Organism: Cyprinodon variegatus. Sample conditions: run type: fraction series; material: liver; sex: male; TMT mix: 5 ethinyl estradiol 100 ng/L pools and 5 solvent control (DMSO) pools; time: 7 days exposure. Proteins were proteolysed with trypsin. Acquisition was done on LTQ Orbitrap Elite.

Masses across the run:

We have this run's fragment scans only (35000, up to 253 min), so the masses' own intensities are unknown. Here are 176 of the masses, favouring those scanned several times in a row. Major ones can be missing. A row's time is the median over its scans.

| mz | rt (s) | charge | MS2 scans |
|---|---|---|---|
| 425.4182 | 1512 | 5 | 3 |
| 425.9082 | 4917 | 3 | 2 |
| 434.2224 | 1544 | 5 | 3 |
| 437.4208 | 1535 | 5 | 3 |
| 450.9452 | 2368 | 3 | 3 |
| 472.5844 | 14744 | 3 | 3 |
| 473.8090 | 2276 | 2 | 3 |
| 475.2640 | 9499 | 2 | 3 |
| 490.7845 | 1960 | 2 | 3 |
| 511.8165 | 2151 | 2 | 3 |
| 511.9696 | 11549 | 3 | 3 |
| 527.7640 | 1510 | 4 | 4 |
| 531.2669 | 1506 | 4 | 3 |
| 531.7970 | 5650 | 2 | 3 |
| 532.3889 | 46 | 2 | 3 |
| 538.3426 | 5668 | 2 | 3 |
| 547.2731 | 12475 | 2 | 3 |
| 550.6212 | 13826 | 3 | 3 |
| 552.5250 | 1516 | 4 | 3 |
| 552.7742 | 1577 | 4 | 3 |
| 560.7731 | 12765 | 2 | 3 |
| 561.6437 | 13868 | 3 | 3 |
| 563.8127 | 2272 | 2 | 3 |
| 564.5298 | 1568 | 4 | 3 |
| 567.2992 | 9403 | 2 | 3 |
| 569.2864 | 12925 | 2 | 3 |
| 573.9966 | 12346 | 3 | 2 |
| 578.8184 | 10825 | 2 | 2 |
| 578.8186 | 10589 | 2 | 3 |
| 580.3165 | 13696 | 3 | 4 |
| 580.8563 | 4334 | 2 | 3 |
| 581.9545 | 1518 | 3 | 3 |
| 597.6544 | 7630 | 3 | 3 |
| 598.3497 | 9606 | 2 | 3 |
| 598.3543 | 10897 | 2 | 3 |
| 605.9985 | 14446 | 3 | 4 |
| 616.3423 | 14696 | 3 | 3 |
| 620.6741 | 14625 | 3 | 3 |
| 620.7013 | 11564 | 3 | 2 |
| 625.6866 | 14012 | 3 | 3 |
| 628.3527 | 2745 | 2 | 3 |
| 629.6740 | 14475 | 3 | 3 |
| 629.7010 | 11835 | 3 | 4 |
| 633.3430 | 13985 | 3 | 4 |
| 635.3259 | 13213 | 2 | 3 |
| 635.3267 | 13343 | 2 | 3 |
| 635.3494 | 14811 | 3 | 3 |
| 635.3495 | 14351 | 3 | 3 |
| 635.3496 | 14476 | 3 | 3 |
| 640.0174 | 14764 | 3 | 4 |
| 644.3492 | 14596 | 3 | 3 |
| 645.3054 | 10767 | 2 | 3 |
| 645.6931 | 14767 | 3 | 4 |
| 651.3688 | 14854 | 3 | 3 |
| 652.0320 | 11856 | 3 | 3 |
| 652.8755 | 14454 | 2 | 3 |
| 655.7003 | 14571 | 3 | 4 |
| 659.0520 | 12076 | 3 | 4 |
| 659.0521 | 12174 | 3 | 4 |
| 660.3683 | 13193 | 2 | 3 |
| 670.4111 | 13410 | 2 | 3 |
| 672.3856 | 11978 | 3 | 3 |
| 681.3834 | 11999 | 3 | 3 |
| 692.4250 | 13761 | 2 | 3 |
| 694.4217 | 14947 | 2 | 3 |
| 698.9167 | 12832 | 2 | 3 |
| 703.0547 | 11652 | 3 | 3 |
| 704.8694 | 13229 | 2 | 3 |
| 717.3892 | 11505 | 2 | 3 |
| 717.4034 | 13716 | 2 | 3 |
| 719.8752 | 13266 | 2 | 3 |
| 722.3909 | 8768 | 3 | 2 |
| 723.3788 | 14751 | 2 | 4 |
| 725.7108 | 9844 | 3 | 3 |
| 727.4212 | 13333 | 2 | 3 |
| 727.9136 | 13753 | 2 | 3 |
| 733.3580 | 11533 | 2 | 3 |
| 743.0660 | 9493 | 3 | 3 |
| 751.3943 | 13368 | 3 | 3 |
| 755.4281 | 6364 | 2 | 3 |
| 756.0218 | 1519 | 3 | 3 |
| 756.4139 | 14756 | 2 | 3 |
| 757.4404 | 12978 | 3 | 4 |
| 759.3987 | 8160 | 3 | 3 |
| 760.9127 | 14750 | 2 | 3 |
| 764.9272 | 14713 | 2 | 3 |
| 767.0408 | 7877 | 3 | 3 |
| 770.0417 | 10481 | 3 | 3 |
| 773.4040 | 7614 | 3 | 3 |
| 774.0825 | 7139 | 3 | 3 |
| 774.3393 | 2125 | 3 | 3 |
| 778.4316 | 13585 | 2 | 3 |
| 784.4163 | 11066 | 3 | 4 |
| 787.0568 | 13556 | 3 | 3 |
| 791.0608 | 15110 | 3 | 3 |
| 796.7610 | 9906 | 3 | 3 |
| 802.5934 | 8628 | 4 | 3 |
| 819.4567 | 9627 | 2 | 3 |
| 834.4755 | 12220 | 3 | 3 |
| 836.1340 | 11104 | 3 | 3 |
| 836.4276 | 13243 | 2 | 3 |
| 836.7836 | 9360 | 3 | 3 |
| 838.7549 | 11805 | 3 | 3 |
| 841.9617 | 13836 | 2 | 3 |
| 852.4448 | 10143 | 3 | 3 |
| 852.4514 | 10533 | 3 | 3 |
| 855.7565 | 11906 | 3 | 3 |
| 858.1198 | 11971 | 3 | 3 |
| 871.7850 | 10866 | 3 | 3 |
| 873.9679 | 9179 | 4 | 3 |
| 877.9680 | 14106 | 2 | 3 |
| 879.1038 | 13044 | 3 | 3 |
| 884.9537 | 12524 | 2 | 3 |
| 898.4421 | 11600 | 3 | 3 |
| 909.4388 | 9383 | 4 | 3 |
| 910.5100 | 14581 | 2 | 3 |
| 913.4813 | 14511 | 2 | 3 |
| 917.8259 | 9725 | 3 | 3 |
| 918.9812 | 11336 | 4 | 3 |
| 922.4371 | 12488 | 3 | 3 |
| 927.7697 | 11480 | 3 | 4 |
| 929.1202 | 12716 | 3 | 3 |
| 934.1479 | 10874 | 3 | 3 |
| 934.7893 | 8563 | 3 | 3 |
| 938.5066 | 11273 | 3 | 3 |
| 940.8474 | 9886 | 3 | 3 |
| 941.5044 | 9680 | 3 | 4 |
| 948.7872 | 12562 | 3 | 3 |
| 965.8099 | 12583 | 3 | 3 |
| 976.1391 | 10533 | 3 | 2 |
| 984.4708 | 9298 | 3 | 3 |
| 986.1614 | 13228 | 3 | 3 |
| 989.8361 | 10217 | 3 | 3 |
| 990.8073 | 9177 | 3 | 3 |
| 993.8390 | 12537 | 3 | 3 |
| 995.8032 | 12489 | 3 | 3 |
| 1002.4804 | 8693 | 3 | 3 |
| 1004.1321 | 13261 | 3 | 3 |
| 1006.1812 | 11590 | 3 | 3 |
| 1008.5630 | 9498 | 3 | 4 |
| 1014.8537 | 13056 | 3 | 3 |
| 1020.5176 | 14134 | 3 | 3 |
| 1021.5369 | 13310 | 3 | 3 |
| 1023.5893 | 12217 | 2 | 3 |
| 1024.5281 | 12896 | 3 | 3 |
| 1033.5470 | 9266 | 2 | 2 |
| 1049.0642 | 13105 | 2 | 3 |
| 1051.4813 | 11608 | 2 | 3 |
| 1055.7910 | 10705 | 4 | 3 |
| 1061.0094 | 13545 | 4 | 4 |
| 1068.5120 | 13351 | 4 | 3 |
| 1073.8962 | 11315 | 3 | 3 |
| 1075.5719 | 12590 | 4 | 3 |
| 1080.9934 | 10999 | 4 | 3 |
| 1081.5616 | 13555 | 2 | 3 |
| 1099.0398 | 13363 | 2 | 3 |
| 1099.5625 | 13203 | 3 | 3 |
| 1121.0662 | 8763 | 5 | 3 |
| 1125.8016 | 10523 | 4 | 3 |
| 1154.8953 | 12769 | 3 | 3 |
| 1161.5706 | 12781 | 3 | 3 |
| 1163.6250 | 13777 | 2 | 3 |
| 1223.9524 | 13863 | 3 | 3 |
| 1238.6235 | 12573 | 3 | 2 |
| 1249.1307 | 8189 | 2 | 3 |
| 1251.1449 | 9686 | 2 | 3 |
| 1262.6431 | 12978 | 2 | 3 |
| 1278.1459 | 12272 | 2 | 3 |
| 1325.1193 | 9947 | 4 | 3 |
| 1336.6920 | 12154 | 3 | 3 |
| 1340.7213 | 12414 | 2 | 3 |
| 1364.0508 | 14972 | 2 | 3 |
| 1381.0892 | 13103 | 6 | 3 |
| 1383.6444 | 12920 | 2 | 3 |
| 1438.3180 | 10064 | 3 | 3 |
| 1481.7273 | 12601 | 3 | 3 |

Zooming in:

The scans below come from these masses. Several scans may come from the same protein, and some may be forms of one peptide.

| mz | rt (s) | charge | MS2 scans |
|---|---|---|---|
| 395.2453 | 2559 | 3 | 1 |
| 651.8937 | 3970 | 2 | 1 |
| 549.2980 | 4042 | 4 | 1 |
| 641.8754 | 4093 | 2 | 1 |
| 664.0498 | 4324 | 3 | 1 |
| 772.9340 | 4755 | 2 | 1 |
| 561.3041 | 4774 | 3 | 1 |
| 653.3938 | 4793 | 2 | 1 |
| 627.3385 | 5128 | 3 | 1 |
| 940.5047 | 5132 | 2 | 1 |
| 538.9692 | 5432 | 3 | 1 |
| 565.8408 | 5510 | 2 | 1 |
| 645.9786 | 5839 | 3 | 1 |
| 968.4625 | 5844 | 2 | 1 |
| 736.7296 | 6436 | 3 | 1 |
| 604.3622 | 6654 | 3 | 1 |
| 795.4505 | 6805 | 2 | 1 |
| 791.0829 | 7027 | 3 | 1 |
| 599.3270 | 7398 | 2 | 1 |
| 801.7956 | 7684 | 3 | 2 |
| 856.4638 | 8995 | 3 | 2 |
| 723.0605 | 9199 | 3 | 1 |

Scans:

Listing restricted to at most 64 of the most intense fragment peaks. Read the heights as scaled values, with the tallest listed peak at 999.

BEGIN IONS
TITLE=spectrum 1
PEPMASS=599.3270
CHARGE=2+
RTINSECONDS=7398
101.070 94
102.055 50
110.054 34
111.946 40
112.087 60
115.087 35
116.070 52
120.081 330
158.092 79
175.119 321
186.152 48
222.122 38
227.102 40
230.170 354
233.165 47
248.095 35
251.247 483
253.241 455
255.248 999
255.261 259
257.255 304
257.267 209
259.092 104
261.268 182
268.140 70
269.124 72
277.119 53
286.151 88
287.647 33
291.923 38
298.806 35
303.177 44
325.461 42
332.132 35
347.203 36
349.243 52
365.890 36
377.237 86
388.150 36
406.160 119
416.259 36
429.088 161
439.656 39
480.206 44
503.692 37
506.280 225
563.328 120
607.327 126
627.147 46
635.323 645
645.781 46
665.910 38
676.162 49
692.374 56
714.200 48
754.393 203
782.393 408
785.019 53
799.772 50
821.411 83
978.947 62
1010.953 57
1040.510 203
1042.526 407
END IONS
Fragment annotation: 175.119 (y1+ +R) | 416.259 (y3+ +QL) | 563.328 (y4+ +F) | 692.374 (y5+ +E) | 821.411 (y6+ +E) | 377.237 (b1+ +[TMT6plex]-F) | 506.280 (b2+ +E) | 635.323 (b3+ +E) | 782.393 (b4+ +F) | 158.092 (y1-NH3+) | 349.243 (a1+) | 607.327 (a3+) | 754.393 (a4+) | 388.150 (int EEF-H2O) | 406.160 (int EEF) | 101.070 (imm Q) | 102.055 (imm E) | 112.087 (imm R-NH3) | 120.081 (imm F) | 230.170 (tag ion)
Putative peptide: [TMT6plex]-FEEFQLR, 50%; alternatively [TMT6plex]-FEEFLQR, 45%

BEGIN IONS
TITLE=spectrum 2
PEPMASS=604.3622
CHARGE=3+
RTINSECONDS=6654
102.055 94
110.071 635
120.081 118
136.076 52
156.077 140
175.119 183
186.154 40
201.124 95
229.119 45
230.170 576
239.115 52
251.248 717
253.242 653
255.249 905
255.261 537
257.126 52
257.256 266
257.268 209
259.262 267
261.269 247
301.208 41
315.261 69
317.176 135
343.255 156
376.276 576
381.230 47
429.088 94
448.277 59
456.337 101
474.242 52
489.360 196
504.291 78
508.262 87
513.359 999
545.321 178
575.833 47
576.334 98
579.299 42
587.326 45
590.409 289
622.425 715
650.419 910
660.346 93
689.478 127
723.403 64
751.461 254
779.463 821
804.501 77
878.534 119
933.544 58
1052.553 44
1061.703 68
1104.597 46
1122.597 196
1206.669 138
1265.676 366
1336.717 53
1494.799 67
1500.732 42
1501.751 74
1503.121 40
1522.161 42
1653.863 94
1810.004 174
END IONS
Fragment annotation: 376.276 (y1+ +K[TMT6plex]) | 489.360 (y2+ +I) | 590.409 (y3+ +T) | 689.478 (y4+ +V) | 804.501 (y5+ +D) | 933.544 (y6+ +E) | 343.255 (b1+ +[TMT6plex]-L) | 456.337 (b2+ +L) | 513.359 (b3+ +G) | 650.419 (b4+ +H) | 779.463 (b5+ +E) | 878.534 (b6+ +V) | 504.291 (b7++ +E) | 1122.597 (b8+ +D) | 381.230 (b5-H2O++) | 1104.597 (b8-H2O+) | 315.261 (a1+) | 622.425 (a4+) | 751.461 (a5+) | 102.055 (imm E) | 110.071 (imm H) | 230.170 (tag ion)
Putative peptide: [TMT6plex]-LLGHEVEDVTIK[TMT6plex], 99%

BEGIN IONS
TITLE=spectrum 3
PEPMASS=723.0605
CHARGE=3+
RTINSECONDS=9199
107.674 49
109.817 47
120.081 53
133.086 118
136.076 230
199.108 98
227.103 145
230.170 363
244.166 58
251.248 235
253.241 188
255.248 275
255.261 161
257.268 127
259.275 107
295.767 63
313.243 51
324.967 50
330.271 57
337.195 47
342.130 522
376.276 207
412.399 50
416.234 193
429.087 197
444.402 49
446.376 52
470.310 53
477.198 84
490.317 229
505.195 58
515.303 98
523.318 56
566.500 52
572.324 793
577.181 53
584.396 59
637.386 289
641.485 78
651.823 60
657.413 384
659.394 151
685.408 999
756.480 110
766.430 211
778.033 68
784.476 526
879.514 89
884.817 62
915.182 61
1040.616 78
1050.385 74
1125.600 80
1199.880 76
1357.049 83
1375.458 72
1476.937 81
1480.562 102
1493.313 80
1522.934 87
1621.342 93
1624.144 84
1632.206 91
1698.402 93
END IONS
Fragment annotation: 376.276 (y1+ +K[TMT6plex]) | 490.317 (y2+ +N) | 637.386 (y3+ +F) | 766.430 (y4+ +E) | 879.514 (y5+ +I) | 416.234 (b2+ +[TMT6plex]-GE) | 515.303 (b3+ +V) | 572.324 (b4+ +G) | 685.408 (b5+ +L) | 784.476 (b6+ +V) | 1125.600 (b9+ +PED) | 657.413 (a5+) | 756.480 (a6+) | 199.108 (int PE-CO) | 227.103 (int PE) | 342.130 (int PED) | 505.195 (int PEDY) | 120.081 (imm F) | 136.076 (imm Y) | 230.170 (tag ion)
Putative peptide: [TMT6plex]-GEVGLVPEDYIEFNK[TMT6plex], 99%

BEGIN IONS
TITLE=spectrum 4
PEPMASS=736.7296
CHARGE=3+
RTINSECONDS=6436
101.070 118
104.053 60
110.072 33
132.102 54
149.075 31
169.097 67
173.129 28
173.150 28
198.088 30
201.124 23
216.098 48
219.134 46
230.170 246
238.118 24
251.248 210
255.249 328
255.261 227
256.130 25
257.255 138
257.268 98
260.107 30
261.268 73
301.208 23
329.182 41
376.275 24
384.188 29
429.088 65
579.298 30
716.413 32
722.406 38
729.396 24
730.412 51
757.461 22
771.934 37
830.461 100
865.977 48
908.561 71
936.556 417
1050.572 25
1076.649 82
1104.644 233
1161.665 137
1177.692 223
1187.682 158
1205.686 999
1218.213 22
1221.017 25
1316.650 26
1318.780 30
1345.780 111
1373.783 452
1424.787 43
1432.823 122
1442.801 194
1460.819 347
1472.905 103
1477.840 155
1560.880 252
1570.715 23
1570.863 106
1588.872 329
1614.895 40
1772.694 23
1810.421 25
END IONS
Fragment annotation: 132.102 (y1+ +L) | 219.134 (y2+ +S) | 579.298 (b3+ +[TMT6plex]-GEY) | 936.556 (b4+ +K[TMT6plex]) | 1104.644 (b6+ +PA) | 1205.686 (b7+ +T) | 1373.783 (b9+ +PA) | 1460.819 (b10+ +S) | 1588.872 (b11+ +Q) | 830.461 (b12++ +A) | 865.977 (b13++ +A) | 201.124 (y2-H2O+) | 329.182 (y3-H2O+) | 1187.682 (b7-H2O+) | 1442.801 (b10-H2O+) | 1570.863 (b11-H2O+) | 908.561 (a4+) | 1076.649 (a6+) | 1177.692 (a7+) | 1345.780 (a9+) | 1432.823 (a10+) | 1560.880 (a11+) | 169.097 (int PA) | 198.088 (int SQ-H2O) | 216.098 (int SQ) | 238.118 (int PAS-H2O) | 256.130 (int PAS) | 260.107 (int MQ) | 384.188 (int PASQ) | 101.070 (imm Q) | 104.053 (imm M) | 230.170 (tag ion)
Putative peptide: [TMT6plex]-GEYK[TMT6plex]PATPASQAAMQSL, 99%

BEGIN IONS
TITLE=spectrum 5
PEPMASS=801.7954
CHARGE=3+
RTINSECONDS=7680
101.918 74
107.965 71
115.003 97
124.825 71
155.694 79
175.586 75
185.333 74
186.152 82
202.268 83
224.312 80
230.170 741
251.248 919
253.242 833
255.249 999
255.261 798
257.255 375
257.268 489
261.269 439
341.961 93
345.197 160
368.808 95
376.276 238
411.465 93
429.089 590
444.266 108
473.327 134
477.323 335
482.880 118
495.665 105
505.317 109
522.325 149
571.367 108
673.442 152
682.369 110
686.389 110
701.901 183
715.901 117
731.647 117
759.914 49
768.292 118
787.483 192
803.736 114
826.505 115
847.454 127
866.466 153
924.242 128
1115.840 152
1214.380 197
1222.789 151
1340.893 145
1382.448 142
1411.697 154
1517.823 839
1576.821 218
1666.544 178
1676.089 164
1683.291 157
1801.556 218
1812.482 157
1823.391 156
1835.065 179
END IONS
Fragment annotation: 376.276 (y1+ +K[TMT6plex]) | 477.323 (y2+ +T) | 673.442 (y4+ +PV) | 787.483 (y5+ +N) | 345.197 (b1+ +[TMT6plex]-D) | 444.266 (b2+ +V) | 686.389 (b4+ +LE) | 522.325 (b5++ +K[TMT6plex]) | 701.901 (b8++ +FPD) | 1517.823 (b9+ +D) | 230.170 (tag ion)
Putative peptide: [TMT6plex]-DVLEK[TMT6plex]FPDDVNPVTK[TMT6plex], 99%

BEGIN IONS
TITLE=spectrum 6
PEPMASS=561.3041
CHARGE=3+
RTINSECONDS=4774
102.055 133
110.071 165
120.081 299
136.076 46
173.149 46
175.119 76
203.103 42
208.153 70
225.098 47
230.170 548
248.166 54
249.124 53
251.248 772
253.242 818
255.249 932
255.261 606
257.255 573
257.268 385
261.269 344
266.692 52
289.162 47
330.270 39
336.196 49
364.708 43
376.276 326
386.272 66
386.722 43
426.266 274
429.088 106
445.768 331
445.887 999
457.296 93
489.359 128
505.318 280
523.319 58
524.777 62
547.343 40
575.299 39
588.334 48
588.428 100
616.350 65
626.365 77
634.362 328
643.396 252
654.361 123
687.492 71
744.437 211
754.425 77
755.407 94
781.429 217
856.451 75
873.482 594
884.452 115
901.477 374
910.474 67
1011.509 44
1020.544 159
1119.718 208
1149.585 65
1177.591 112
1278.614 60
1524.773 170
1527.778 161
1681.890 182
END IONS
Fragment annotation: none
Putative peptide: no peptide assigned

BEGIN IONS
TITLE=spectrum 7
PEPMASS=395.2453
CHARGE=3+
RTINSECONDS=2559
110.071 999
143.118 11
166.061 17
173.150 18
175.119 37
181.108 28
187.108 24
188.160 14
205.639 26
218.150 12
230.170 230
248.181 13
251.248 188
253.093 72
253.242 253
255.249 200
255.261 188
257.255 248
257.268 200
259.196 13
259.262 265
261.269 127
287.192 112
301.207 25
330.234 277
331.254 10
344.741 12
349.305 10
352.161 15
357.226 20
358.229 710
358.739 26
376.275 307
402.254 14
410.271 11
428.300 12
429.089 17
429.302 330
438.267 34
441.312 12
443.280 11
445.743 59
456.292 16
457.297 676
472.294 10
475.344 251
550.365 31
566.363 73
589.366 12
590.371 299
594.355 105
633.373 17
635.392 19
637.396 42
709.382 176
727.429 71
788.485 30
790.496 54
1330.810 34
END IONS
Fragment annotation: 376.275 (y1+ +K[TMT6plex]) | 475.344 (y2+ +V) | 590.371 (y3+ +D) | 727.429 (y4+ +H) | 287.192 (b1+ +[TMT6plex]-G) | 358.229 (b2+ +A) | 457.297 (b3+ +V) | 594.355 (b4+ +H) | 709.382 (b5+ +D) | 259.196 (a1+) | 330.234 (a2+) | 429.302 (a3+) | 566.363 (a4+) | 253.093 (int HD) | 352.161 (int VHD) | 110.071 (imm H) | 230.170 (tag ion)
Putative peptide: [TMT6plex]-GAVHDVK[TMT6plex], 99%

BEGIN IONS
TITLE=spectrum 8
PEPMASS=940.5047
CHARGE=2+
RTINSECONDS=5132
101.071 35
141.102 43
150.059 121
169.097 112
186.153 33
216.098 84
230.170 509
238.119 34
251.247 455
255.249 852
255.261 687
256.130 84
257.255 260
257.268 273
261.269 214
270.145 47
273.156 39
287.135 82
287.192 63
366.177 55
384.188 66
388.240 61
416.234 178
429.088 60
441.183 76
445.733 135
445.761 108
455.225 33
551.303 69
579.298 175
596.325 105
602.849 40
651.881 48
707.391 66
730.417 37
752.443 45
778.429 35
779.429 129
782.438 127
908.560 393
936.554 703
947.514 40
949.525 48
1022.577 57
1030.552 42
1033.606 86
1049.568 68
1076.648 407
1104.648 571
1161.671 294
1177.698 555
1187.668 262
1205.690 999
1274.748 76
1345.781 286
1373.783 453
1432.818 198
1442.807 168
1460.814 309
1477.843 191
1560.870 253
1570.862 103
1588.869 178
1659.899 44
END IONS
Relative to scan 4, the neutral mass is about 328.17 Da lighter. Shared peaks include that scan's b3+, b4+, b6+, b7+, b9+, b10+ and b11+.
Fragment annotation: 150.059 (y1+ +M) | 287.192 (b1+ +[TMT6plex]-G) | 416.234 (b2+ +E) | 579.298 (b3+ +Y) | 936.554 (b4+ +K[TMT6plex]) | 1033.606 (b5+ +P) | 1104.648 (b6+ +A) | 1205.690 (b7+ +T) | 651.881 (b8++ +P) | 1373.783 (b9+ +A) | 1460.814 (b10+ +S) | 1588.869 (b11+ +Q) | 1659.899 (b12+ +A) | 1442.807 (b10-H2O+) | 1570.862 (b11-H2O+) | 388.240 (a2+) | 551.303 (a3+) | 908.560 (a4+) | 1076.648 (a6+) | 1177.698 (a7+) | 1345.781 (a9+) | 1432.818 (a10+) | 1560.870 (a11+) | 238.119 (int PAS-H2O) | 256.130 (int PAS) | 270.145 (int PAT) | 287.135 (int ASQ) | 384.188 (int PASQ) | 455.225 (int PASQA) | 101.071 (imm Q) | 230.170 (tag ion)
Putative peptide: [TMT6plex]-GEYK[TMT6plex]PATPASQAAM, 99%

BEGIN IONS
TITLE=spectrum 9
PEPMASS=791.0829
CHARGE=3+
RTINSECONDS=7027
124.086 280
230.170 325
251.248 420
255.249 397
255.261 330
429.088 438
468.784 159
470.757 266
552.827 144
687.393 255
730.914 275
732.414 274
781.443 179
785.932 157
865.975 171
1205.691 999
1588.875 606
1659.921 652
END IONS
Relative to scan 4, the neutral mass is about 163.06 Da heavier. Shared peaks include that scan's b7+, b11+ and b13++.
Fragment annotation: 468.784 (b4++) | 552.827 (b6++ +PA) | 1205.691 (b7+ +T) | 687.393 (b9++ +PA) | 730.914 (b10++ +S) | 1588.875 (b11+ +Q) | 1659.921 (b12+ +A) | 865.975 (b13++ +A) | 785.932 (b11-H2O++) | 230.170 (tag ion)
Putative peptide: [TMT6plex]-GEYK[TMT6plex]PATPASQAAMQSLY, 90%

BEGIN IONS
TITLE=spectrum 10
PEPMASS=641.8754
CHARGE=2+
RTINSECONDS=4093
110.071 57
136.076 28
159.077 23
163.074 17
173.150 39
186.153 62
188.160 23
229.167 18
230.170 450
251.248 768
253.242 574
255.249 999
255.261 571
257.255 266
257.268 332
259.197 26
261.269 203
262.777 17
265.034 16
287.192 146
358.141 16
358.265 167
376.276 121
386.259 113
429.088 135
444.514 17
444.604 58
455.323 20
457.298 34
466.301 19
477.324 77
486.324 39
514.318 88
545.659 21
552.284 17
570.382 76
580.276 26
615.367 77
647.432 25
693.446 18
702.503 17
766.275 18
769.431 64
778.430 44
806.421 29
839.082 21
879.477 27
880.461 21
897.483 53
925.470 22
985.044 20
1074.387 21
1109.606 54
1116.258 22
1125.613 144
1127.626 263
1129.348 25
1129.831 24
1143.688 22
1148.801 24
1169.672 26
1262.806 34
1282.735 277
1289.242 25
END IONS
Fragment annotation: 376.276 (y1+ +K[TMT6plex]) | 477.324 (y2+ +T) | 769.431 (y4+ +EY) | 897.483 (y5+ +Q) | 287.192 (b1+ +[TMT6plex]-G) | 386.259 (b2+ +V) | 514.318 (b3+ +Q) | 806.421 (b5+ +EY) | 879.477 (y5-H2O+) | 880.461 (y5-NH3+) | 259.197 (a1+) | 358.265 (a2+) | 486.324 (a3+) | 778.430 (a5+) | 1282.735 (p+) | 136.076 (imm Y) | 230.170 (tag ion)
Putative peptide: [TMT6plex]-GVQEYTK[TMT6plex], 55%; alternatively none of these, 45%

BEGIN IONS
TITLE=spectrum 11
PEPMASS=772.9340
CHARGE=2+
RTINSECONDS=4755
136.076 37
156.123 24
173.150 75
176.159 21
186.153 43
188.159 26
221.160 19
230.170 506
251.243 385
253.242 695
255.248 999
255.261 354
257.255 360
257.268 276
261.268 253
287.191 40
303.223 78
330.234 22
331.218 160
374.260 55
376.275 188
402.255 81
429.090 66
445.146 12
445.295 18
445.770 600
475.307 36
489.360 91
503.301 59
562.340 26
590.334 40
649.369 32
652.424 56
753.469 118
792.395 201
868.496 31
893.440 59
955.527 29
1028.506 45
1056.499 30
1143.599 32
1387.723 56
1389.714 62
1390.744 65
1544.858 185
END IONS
Fragment annotation: 376.275 (y1+ +K[TMT6plex]) | 489.360 (y2+ +L) | 652.424 (y3+ +Y) | 753.469 (y4+ +T) | 868.496 (y5+ +D) | 955.527 (y6+ +S) | 1143.599 (y8+ +TS) | 331.218 (b1+ +[TMT6plex]-T) | 402.255 (b2+ +A) | 503.301 (b3+ +T) | 590.334 (b4+ +S) | 792.395 (b6+ +SD) | 893.440 (b7+ +T) | 1056.499 (b8+ +Y) | 303.223 (a1+) | 374.260 (a2+) | 475.307 (a3+) | 562.340 (a4+) | 1028.506 (a8+) | 1544.858 (p+) | 136.076 (imm Y) | 230.170 (tag ion)
Putative peptide: [TMT6plex]-TATSSDTYLK[TMT6plex], 99%

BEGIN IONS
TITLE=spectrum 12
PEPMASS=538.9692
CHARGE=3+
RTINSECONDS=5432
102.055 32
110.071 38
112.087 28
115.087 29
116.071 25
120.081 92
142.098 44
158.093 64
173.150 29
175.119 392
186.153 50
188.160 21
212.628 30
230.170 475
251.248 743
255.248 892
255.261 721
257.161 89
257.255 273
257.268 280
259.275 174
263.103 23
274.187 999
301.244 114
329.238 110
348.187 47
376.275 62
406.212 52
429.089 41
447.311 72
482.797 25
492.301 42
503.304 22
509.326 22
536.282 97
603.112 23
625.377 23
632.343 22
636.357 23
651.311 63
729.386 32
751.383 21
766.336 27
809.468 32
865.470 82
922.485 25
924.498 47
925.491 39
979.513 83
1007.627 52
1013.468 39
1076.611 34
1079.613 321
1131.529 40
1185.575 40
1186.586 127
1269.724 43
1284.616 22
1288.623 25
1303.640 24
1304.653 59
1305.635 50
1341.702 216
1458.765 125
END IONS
Fragment annotation: 175.119 (y1+ +R) | 274.187 (y2+ +V) | 536.282 (y4+ +FD) | 651.311 (y5+ +D) | 766.336 (y6+ +D) | 329.238 (b1+ +[TMT6plex]-V) | 492.301 (b2+ +Y) | 482.797 (b4++ +K[TMT6plex]D) | 1079.613 (b5+ +D) | 1341.702 (b7+ +FD) | 158.093 (y1-NH3+) | 257.161 (y2-NH3+) | 301.244 (a1+) | 636.357 (int YK[TMT6plex]D) | 751.383 (int YK[TMT6plex]DD) | 112.087 (imm R-NH3) | 120.081 (imm F) | 230.170 (tag ion)
Putative peptide: [TMT6plex]-VYK[TMT6plex]DDFDVR, 99%

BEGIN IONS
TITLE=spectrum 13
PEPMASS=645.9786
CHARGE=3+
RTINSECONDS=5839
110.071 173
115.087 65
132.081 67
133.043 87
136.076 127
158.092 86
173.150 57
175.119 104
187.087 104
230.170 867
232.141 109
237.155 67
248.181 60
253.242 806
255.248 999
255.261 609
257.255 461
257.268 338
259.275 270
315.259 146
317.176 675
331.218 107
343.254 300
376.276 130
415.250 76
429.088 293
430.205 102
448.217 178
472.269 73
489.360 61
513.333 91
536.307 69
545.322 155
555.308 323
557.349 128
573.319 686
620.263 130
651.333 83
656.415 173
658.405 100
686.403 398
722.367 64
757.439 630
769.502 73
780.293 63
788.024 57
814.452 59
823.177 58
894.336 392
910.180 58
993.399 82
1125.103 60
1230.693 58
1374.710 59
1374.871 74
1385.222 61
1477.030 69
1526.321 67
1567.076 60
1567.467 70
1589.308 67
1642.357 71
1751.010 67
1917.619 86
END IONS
Fragment annotation: 175.119 (y1+ +R) | 232.141 (y2+ +G) | 448.217 (y4+ +SE) | 620.263 (y6+ +GD) | 780.293 (y7+ +C[Carbamidomethyl]) | 894.336 (y8+ +N) | 993.399 (y9+ +V) | 415.250 (b2+ +[TMT6plex]-GQ) | 472.269 (b3+ +G) | 573.319 (b4+ +T) | 686.403 (b5+ +I) | 757.439 (b6+ +A) | 158.092 (y1-NH3+) | 430.205 (y4-H2O+) | 555.308 (b4-H2O+) | 545.322 (a4+) | 658.405 (a5+) | 133.043 (imm C(cam)) | 230.170 (tag ion)
Putative peptide: [TMT6plex]-GQGTIAWVNC[Carbamidomethyl]GDSEGR, 99%

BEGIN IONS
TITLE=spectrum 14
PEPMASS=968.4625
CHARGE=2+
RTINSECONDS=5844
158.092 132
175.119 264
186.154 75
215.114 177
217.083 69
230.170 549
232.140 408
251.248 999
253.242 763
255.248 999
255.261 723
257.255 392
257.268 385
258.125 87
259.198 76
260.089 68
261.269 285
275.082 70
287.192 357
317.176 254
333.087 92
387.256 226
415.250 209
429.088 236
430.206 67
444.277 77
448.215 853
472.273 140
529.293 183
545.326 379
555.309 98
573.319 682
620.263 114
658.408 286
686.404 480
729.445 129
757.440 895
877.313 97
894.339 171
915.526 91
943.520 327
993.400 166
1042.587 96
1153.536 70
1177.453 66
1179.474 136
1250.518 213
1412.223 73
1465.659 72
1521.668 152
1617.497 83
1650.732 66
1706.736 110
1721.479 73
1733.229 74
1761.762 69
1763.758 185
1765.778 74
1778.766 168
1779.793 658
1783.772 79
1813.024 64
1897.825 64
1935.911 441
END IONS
The same neutral mass as scan 13, in a different charge state and at about the same time. Recurring here: that scan's b5+, b6+, y1+, y2+, y4+, y6+, y8+ and y9+.
Fragment annotation: 175.119 (y1+ +R) | 232.140 (y2+ +G) | 448.215 (y4+ +SE) | 620.263 (y6+ +GD) | 894.339 (y8+ +NC[Carbamidomethyl]) | 993.400 (y9+ +V) | 1179.474 (y10+ +W) | 1250.518 (y11+ +A) | 1521.668 (y14+ +GTI) | 287.192 (b1+ +[TMT6plex]-G) | 415.250 (b2+ +Q) | 472.273 (b3+ +G) | 573.319 (b4+ +T) | 686.404 (b5+ +I) | 757.440 (b6+ +A) | 943.520 (b7+ +W) | 1042.587 (b8+ +V) | 158.092 (y1-NH3+) | 215.114 (y2-NH3+) | 430.206 (y4-H2O+) | 877.313 (y8-NH3+) | 555.309 (b4-H2O+) | 259.198 (a1+) | 387.256 (a2+) | 444.277 (a3+) | 545.326 (a4+) | 658.408 (a5+) | 729.445 (a6+) | 915.526 (a7+) | 1935.911 (p+) | 217.083 (int SE) | 258.125 (int AW) | 260.089 (int GDS) | 275.082 (int NC[Carbamidomethyl]) | 333.087 (int C[Carbamidomethyl]GD) | 230.170 (tag ion)
Putative peptide: [TMT6plex]-GQGTIAWVNC[Carbamidomethyl]GDSEGR, 99%

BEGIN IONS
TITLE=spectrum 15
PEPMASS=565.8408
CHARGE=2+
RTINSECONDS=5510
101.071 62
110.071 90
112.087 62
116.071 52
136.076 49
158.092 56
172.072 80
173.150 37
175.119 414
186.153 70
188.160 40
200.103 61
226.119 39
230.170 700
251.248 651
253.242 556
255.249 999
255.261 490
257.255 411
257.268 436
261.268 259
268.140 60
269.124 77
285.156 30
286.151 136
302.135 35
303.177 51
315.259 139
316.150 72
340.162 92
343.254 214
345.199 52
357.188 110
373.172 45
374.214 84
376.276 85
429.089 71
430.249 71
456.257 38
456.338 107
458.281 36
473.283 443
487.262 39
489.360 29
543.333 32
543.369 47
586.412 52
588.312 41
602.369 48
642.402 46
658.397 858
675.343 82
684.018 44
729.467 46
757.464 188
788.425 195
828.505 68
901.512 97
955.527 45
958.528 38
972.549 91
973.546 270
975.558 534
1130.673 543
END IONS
Fragment annotation: 175.119 (y1+ +R) | 303.177 (y2+ +Q) | 374.214 (y3+ +A) | 473.283 (y4+ +V) | 588.312 (y5+ +D) | 675.343 (y6+ +S) | 788.425 (y7+ +L) | 343.254 (b1+ +[TMT6plex]-L) | 456.338 (b2+ +L) | 543.369 (b3+ +S) | 658.397 (b4+ +D) | 757.464 (b5+ +V) | 828.505 (b6+ +A) | 158.092 (y1-NH3+) | 286.151 (y2-NH3+) | 357.188 (y3-NH3+) | 456.257 (y4-NH3+) | 315.259 (a1+) | 729.467 (a5+) | 1130.673 (p+) | 302.135 (int SDV) | 316.150 (int LSD) | 373.172 (int SDVA) | 101.071 (imm Q) | 112.087 (imm R-NH3) | 230.170 (tag ion)
Putative peptide: [TMT6plex]-LLSDVAQR, 99%

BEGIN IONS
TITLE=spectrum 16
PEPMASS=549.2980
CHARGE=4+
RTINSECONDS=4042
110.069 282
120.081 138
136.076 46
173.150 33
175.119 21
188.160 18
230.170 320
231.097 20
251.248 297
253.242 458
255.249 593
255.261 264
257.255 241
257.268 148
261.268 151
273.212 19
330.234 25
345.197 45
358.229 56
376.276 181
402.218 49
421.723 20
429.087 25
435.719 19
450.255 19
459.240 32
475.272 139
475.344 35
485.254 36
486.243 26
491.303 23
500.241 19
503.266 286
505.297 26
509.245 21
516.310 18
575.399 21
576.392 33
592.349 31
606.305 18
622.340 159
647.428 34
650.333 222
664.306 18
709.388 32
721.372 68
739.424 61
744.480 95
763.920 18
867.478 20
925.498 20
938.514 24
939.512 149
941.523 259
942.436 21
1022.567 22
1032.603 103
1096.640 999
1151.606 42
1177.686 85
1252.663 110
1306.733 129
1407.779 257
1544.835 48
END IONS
Fragment annotation: 376.276 (y1+ +K[TMT6plex]) | 475.344 (y2+ +V) | 576.392 (y3+ +T) | 647.428 (y4+ +A) | 744.480 (y5+ +P) | 1177.686 (y8+ +YNR) | 1306.733 (y9+ +E) | 1407.779 (y10+ +T) | 1544.835 (y11+ +H) | 925.498 (y14++ +GTF) | 345.197 (b1+ +[TMT6plex]-D) | 402.218 (b2+ +G) | 503.266 (b3+ +T) | 650.333 (b4+ +F) | 509.245 (b7++ +HTE) | 763.920 (y11-H2O++) | 485.254 (b3-H2O+) | 435.719 (b6-H2O++) | 500.241 (b7-H2O++) | 475.272 (a3+) | 622.340 (a4+) | 110.069 (imm H) | 120.081 (imm F) | 136.076 (imm Y) | 230.170 (tag ion)
Putative peptide: [TMT6plex]-DGTFHTEYNRPATVK[TMT6plex], 99%

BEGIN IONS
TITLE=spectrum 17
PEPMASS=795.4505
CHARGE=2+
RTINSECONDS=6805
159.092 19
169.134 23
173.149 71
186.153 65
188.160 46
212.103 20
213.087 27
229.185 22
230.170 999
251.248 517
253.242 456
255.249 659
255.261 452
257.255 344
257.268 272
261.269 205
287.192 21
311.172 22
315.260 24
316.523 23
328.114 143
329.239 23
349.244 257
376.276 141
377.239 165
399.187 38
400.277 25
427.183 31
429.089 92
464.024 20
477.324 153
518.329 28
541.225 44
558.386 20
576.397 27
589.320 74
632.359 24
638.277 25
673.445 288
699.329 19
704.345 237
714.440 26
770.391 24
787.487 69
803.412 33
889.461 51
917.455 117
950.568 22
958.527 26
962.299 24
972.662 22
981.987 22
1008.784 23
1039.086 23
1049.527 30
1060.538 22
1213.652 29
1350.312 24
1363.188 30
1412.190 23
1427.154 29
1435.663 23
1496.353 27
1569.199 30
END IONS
Compared with scan 5, the neutral mass is about 813.48 Da lighter. The peaks in common include scan 5's y1+, y2+, y4+ and y5+. Moved by the same mass: that scan's b9+ to 704.345 (b4+ here).
Fragment annotation: 376.276 (y1+ +K[TMT6plex]) | 477.324 (y2+ +T) | 576.397 (y3+ +V) | 673.445 (y4+ +P) | 787.487 (y5+ +N) | 1213.652 (y9+) | 377.239 (b1+ +[TMT6plex]-F) | 589.320 (b3+ +PD) | 704.345 (b4+ +D) | 803.412 (b5+ +V) | 917.455 (b6+ +N) | 558.386 (y3-H2O+) | 349.244 (a1+) | 889.461 (a6+) | 311.172 (int VNP) | 328.114 (int PDD) | 427.183 (int PDDV) | 541.225 (int PDDVN) | 638.277 (int PDDVNP) | 230.170 (tag ion)
Putative peptide: [TMT6plex]-FPDDVNPVTK[TMT6plex], 99%

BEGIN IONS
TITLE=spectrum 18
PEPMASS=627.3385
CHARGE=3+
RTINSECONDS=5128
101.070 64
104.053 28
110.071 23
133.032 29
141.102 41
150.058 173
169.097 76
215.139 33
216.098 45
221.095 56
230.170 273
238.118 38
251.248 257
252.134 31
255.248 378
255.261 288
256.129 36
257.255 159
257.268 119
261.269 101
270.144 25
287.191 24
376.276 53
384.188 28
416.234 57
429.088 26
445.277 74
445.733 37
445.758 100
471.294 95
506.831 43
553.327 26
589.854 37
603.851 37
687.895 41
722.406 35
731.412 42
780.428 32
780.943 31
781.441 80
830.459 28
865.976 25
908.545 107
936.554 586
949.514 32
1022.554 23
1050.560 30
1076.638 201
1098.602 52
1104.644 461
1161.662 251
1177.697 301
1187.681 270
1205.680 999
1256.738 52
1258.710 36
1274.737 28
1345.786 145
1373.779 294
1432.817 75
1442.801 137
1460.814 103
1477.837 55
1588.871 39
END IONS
The same neutral mass as scan 8, at another charge and at about the same time. The peaks in common include scan 8's b1+, b2+, b4+, b6+, b9+, b10+, b11+ and y1+.
Fragment annotation: 150.058 (y1+ +M) | 221.095 (y2+ +A) | 287.191 (b1+ +[TMT6plex]-G) | 416.234 (b2+ +E) | 936.554 (b4+ +YK[TMT6plex]) | 1104.644 (b6+ +PA) | 1373.779 (b9+ +TPA) | 1460.814 (b10+ +S) | 1588.871 (b11+ +Q) | 830.459 (b12++ +A) | 865.976 (b13++ +A) | 1187.681 (b7-H2O+) | 1442.801 (b10-H2O+) | 1345.786 (a9+) | 1432.817 (a10+) | 141.102 (int PA-CO) | 169.097 (int PA) | 216.098 (int SQ) | 238.118 (int PAS-H2O) | 252.134 (int PAT-H2O) | 256.129 (int PAS) | 270.144 (int PAT) | 384.188 (int PASQ) | 101.070 (imm Q) | 104.053 (imm M) | 230.170 (tag ion)
Putative peptide: [TMT6plex]-GEYK[TMT6plex]PATPASQAAM, 99%

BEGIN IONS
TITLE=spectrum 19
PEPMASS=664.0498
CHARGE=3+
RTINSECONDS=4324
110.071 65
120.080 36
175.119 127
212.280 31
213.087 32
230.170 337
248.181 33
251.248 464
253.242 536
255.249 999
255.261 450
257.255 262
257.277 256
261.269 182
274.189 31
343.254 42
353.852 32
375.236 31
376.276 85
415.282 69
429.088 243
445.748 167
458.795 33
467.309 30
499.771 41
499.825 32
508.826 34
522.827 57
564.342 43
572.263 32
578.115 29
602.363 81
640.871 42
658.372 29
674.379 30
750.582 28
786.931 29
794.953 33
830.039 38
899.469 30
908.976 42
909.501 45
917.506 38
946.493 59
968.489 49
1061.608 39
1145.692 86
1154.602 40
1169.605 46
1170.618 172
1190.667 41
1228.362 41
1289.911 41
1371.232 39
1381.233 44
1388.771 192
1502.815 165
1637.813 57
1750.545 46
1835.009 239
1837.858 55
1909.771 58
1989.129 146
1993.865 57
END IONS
Fragment annotation: 175.119 (y1+ +R) | 274.189 (y2+ +V) | 375.236 (y3+ +T) | 602.363 (y5+ +NI) | 946.493 (y8+ +TQD) | 343.254 (b1+ +[TMT6plex]-L) | 415.282 (b3++ +K[TMT6plex]E) | 458.795 (b4++ +S) | 522.827 (b5++ +Q) | 1145.692 (b6+ +T) | 1388.771 (b8+ +QD) | 1502.815 (b9+ +N) | 564.342 (b6-H2O++) | 658.372 (p-NH3+++) | 230.170 (tag ion)
Putative peptide: [TMT6plex]-LK[TMT6plex]ESQTQDNITVR, 90%

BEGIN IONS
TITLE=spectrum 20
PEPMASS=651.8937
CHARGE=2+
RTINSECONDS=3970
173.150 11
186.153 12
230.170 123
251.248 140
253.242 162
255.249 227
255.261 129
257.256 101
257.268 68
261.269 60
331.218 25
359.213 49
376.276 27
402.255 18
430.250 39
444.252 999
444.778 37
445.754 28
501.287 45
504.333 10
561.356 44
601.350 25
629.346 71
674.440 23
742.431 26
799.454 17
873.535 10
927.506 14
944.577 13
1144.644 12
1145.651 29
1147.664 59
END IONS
Fragment annotation: 376.276 (y1+ +K[TMT6plex]) | 504.333 (y2+ +Q) | 561.356 (y3+ +G) | 674.440 (y4+ +L) | 873.535 (y6+ +AQ) | 944.577 (y7+ +A) | 359.213 (b1+ +[TMT6plex]-E) | 430.250 (b2+ +A) | 501.287 (b3+ +A) | 629.346 (b4+ +Q) | 742.431 (b5+ +L) | 799.454 (b6+ +G) | 927.506 (b7+ +Q) | 331.218 (a1+) | 402.255 (a2+) | 601.350 (a4+) | 230.170 (tag ion)
Putative peptide: [TMT6plex]-EAAQLGQK[TMT6plex], 99%

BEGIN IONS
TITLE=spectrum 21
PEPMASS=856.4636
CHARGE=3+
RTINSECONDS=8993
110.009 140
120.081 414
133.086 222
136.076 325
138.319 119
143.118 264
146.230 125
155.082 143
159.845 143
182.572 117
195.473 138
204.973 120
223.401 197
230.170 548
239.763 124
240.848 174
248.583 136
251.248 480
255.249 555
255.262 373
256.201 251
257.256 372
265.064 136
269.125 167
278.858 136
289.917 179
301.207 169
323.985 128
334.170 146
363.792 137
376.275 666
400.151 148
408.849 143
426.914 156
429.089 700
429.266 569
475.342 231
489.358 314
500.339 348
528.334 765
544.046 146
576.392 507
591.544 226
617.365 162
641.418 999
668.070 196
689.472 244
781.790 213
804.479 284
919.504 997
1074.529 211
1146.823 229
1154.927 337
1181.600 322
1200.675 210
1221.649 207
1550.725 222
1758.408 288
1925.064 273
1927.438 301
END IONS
Fragment annotation: 376.275 (y1+ +K[TMT6plex]) | 475.342 (y2+ +V) | 576.392 (y3+ +T) | 689.472 (y4+ +L) | 1200.675 (y9+) | 301.207 (b1+ +[TMT6plex]-A) | 429.266 (b2+ +Q) | 528.334 (b3+ +V) | 641.418 (b4+ +L) | 804.479 (b5+ +Y) | 919.504 (b6+ +D) | 500.339 (a3+) | 155.082 (int PG) | 269.125 (int PGN) | 120.081 (imm F) | 136.076 (imm Y) | 230.170 (tag ion)
Putative peptide: [TMT6plex]-AQVLYDFTAEPGNNELTVK[TMT6plex], 99%

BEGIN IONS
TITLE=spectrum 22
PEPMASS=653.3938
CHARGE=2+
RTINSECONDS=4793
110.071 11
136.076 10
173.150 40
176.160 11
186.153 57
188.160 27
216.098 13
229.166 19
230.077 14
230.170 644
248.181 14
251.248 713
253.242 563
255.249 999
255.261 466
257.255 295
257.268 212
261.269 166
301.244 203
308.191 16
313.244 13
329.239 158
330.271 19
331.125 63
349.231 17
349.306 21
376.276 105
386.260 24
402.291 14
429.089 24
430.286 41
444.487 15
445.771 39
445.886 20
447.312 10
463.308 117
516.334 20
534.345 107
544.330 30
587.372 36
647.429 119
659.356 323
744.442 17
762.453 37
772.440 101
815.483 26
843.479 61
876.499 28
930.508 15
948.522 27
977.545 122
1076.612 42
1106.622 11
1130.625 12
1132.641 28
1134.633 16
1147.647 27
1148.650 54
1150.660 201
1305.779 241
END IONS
Fragment annotation: 376.276 (y1+ +K[TMT6plex]) | 463.308 (y2+ +S) | 534.345 (y3+ +A) | 647.429 (y4+ +L) | 762.453 (y5+ +D) | 876.499 (y6+ +N) | 977.545 (y7+ +T) | 329.239 (b1+ +[TMT6plex]-V) | 430.286 (b2+ +T) | 544.330 (b3+ +N) | 659.356 (b4+ +D) | 772.440 (b5+ +L) | 843.479 (b6+ +A) | 930.508 (b7+ +S) | 744.442 (y5-H2O+) | 301.244 (a1+) | 402.291 (a2+) | 516.334 (a3+) | 815.483 (a6+) | 1305.779 (p+) | 331.125 (int TND) | 230.170 (tag ion)
Putative peptide: [TMT6plex]-VTNDLASK[TMT6plex], 99%

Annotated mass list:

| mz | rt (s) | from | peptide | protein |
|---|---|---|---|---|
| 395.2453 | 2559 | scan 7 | [TMT6plex]-GAVHDVK[TMT6plex] | DCD of Homo sapiens, a contaminant |
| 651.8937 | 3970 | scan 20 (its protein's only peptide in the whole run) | [TMT6plex]-EAAQLGQK[TMT6plex] | thioredoxin-disulfide reductase (NADPH) (A0A3Q2DX38) (rests on one peptide) |
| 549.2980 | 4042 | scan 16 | [TMT6plex]-DGTFHTEYNRPATVK[TMT6plex] | Protein disulfide-isomerase A5 (A0A3Q2DAV5) |
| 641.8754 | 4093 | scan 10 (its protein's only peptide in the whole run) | [TMT6plex]-GVQEYTK[TMT6plex] (uncertain) | Dehydrogenase/reductase (SDR family) member 12 (A0A3Q2DHC0), if the peptide is right (rests on one peptide) |
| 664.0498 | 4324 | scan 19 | [TMT6plex]-LK[TMT6plex]ESQTQDNITVR | UPF1 |
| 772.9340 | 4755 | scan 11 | [TMT6plex]-TATSSDTYLK[TMT6plex] | Protein disulfide-isomerase A5 (A0A3Q2DAV5) |
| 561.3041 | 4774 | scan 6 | unassigned | - |
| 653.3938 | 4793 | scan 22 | [TMT6plex]-VTNDLASK[TMT6plex] | Galactocerebrosidase (A0A3Q2CBM6) |
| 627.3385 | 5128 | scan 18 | [TMT6plex]-GEYK[TMT6plex]PATPASQAAM | Fructose-bisphosphate aldolase (A0A3Q2GRH8) |
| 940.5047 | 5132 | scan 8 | [TMT6plex]-GEYK[TMT6plex]PATPASQAAM | Fructose-bisphosphate aldolase (A0A3Q2GRH8) |
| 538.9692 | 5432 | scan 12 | [TMT6plex]-VYK[TMT6plex]DDFDVR | Galactocerebrosidase (A0A3Q2CBM6) |
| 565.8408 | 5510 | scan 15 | [TMT6plex]-LLSDVAQR | Protein disulfide-isomerase A5 (A0A3Q2DAV5) |
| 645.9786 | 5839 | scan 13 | [TMT6plex]-GQGTIAWVNC[Carbamidomethyl]GDSEGR | Protein disulfide-isomerase A5 (A0A3Q2DAV5) |
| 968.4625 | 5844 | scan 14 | [TMT6plex]-GQGTIAWVNC[Carbamidomethyl]GDSEGR | Protein disulfide-isomerase A5 (A0A3Q2DAV5) |
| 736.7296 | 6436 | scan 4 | [TMT6plex]-GEYK[TMT6plex]PATPASQAAMQSL | Fructose-bisphosphate aldolase (A0A3Q2GRH8) |
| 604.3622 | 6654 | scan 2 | [TMT6plex]-LLGHEVEDVTIK[TMT6plex] | UPF1 |
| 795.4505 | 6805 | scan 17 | [TMT6plex]-FPDDVNPVTK[TMT6plex] | Succinate dehydrogenase assembly factor 4, mitochondrial (A0A3Q2EA26) |
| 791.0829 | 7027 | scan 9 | [TMT6plex]-GEYK[TMT6plex]PATPASQAAMQSLY | Fructose-bisphosphate aldolase (A0A3Q2GRH8) |
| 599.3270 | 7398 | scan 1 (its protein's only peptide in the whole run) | [TMT6plex]-FEEFQLR (uncertain) | RBR-type E3 ubiquitin transferase (A0A3Q2DK08), if the peptide is right (rests on one peptide) |
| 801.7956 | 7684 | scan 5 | [TMT6plex]-DVLEK[TMT6plex]FPDDVNPVTK[TMT6plex] | Succinate dehydrogenase assembly factor 4, mitochondrial (A0A3Q2EA26) |
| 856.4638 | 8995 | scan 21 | [TMT6plex]-AQVLYDFTAEPGNNELTVK[TMT6plex] | Sorting nexin 9b (A0A3Q2EK36) |
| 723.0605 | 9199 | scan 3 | [TMT6plex]-GEVGLVPEDYIEFNK[TMT6plex] | Sorting nexin 9b (A0A3Q2EK36) |

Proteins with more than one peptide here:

- Scans 2 and 19: 2 peptides of ATP-dependent helicase RENT1 (UPF1, A0A3Q2E2N2). These scans cover residues 301-313 and 427-438 of its 1102 residues.
- Scans 3 and 21: 2 peptides of Sorting nexin 9b (A0A3Q2EK36). These scans cover residues 5-23 and 47-61 of its 629 residues.
- Scans 4, 8, 9 and 18: 3 peptides of Fructose-bisphosphate aldolase (A0A3Q2GRH8). These scans cover residues 341-358 of its 364 residues.
- Scans 5 and 17: 2 peptides of Succinate dehydrogenase assembly factor 4, mitochondrial (A0A3Q2EA26). These scans cover residues 61-75 of its 100 residues.
- Scans 11, 13, 14, 15 and 16: 4 peptides of Protein disulfide-isomerase A5 (A0A3Q2DAV5). These scans cover residues 63-80, 83-98 and 122-136 of its 323 residues.
- Scans 12 and 22: 2 peptides of Galactocerebrosidase (A0A3Q2CBM6). These scans cover residues 473-481 and 591-598 of its 668 residues.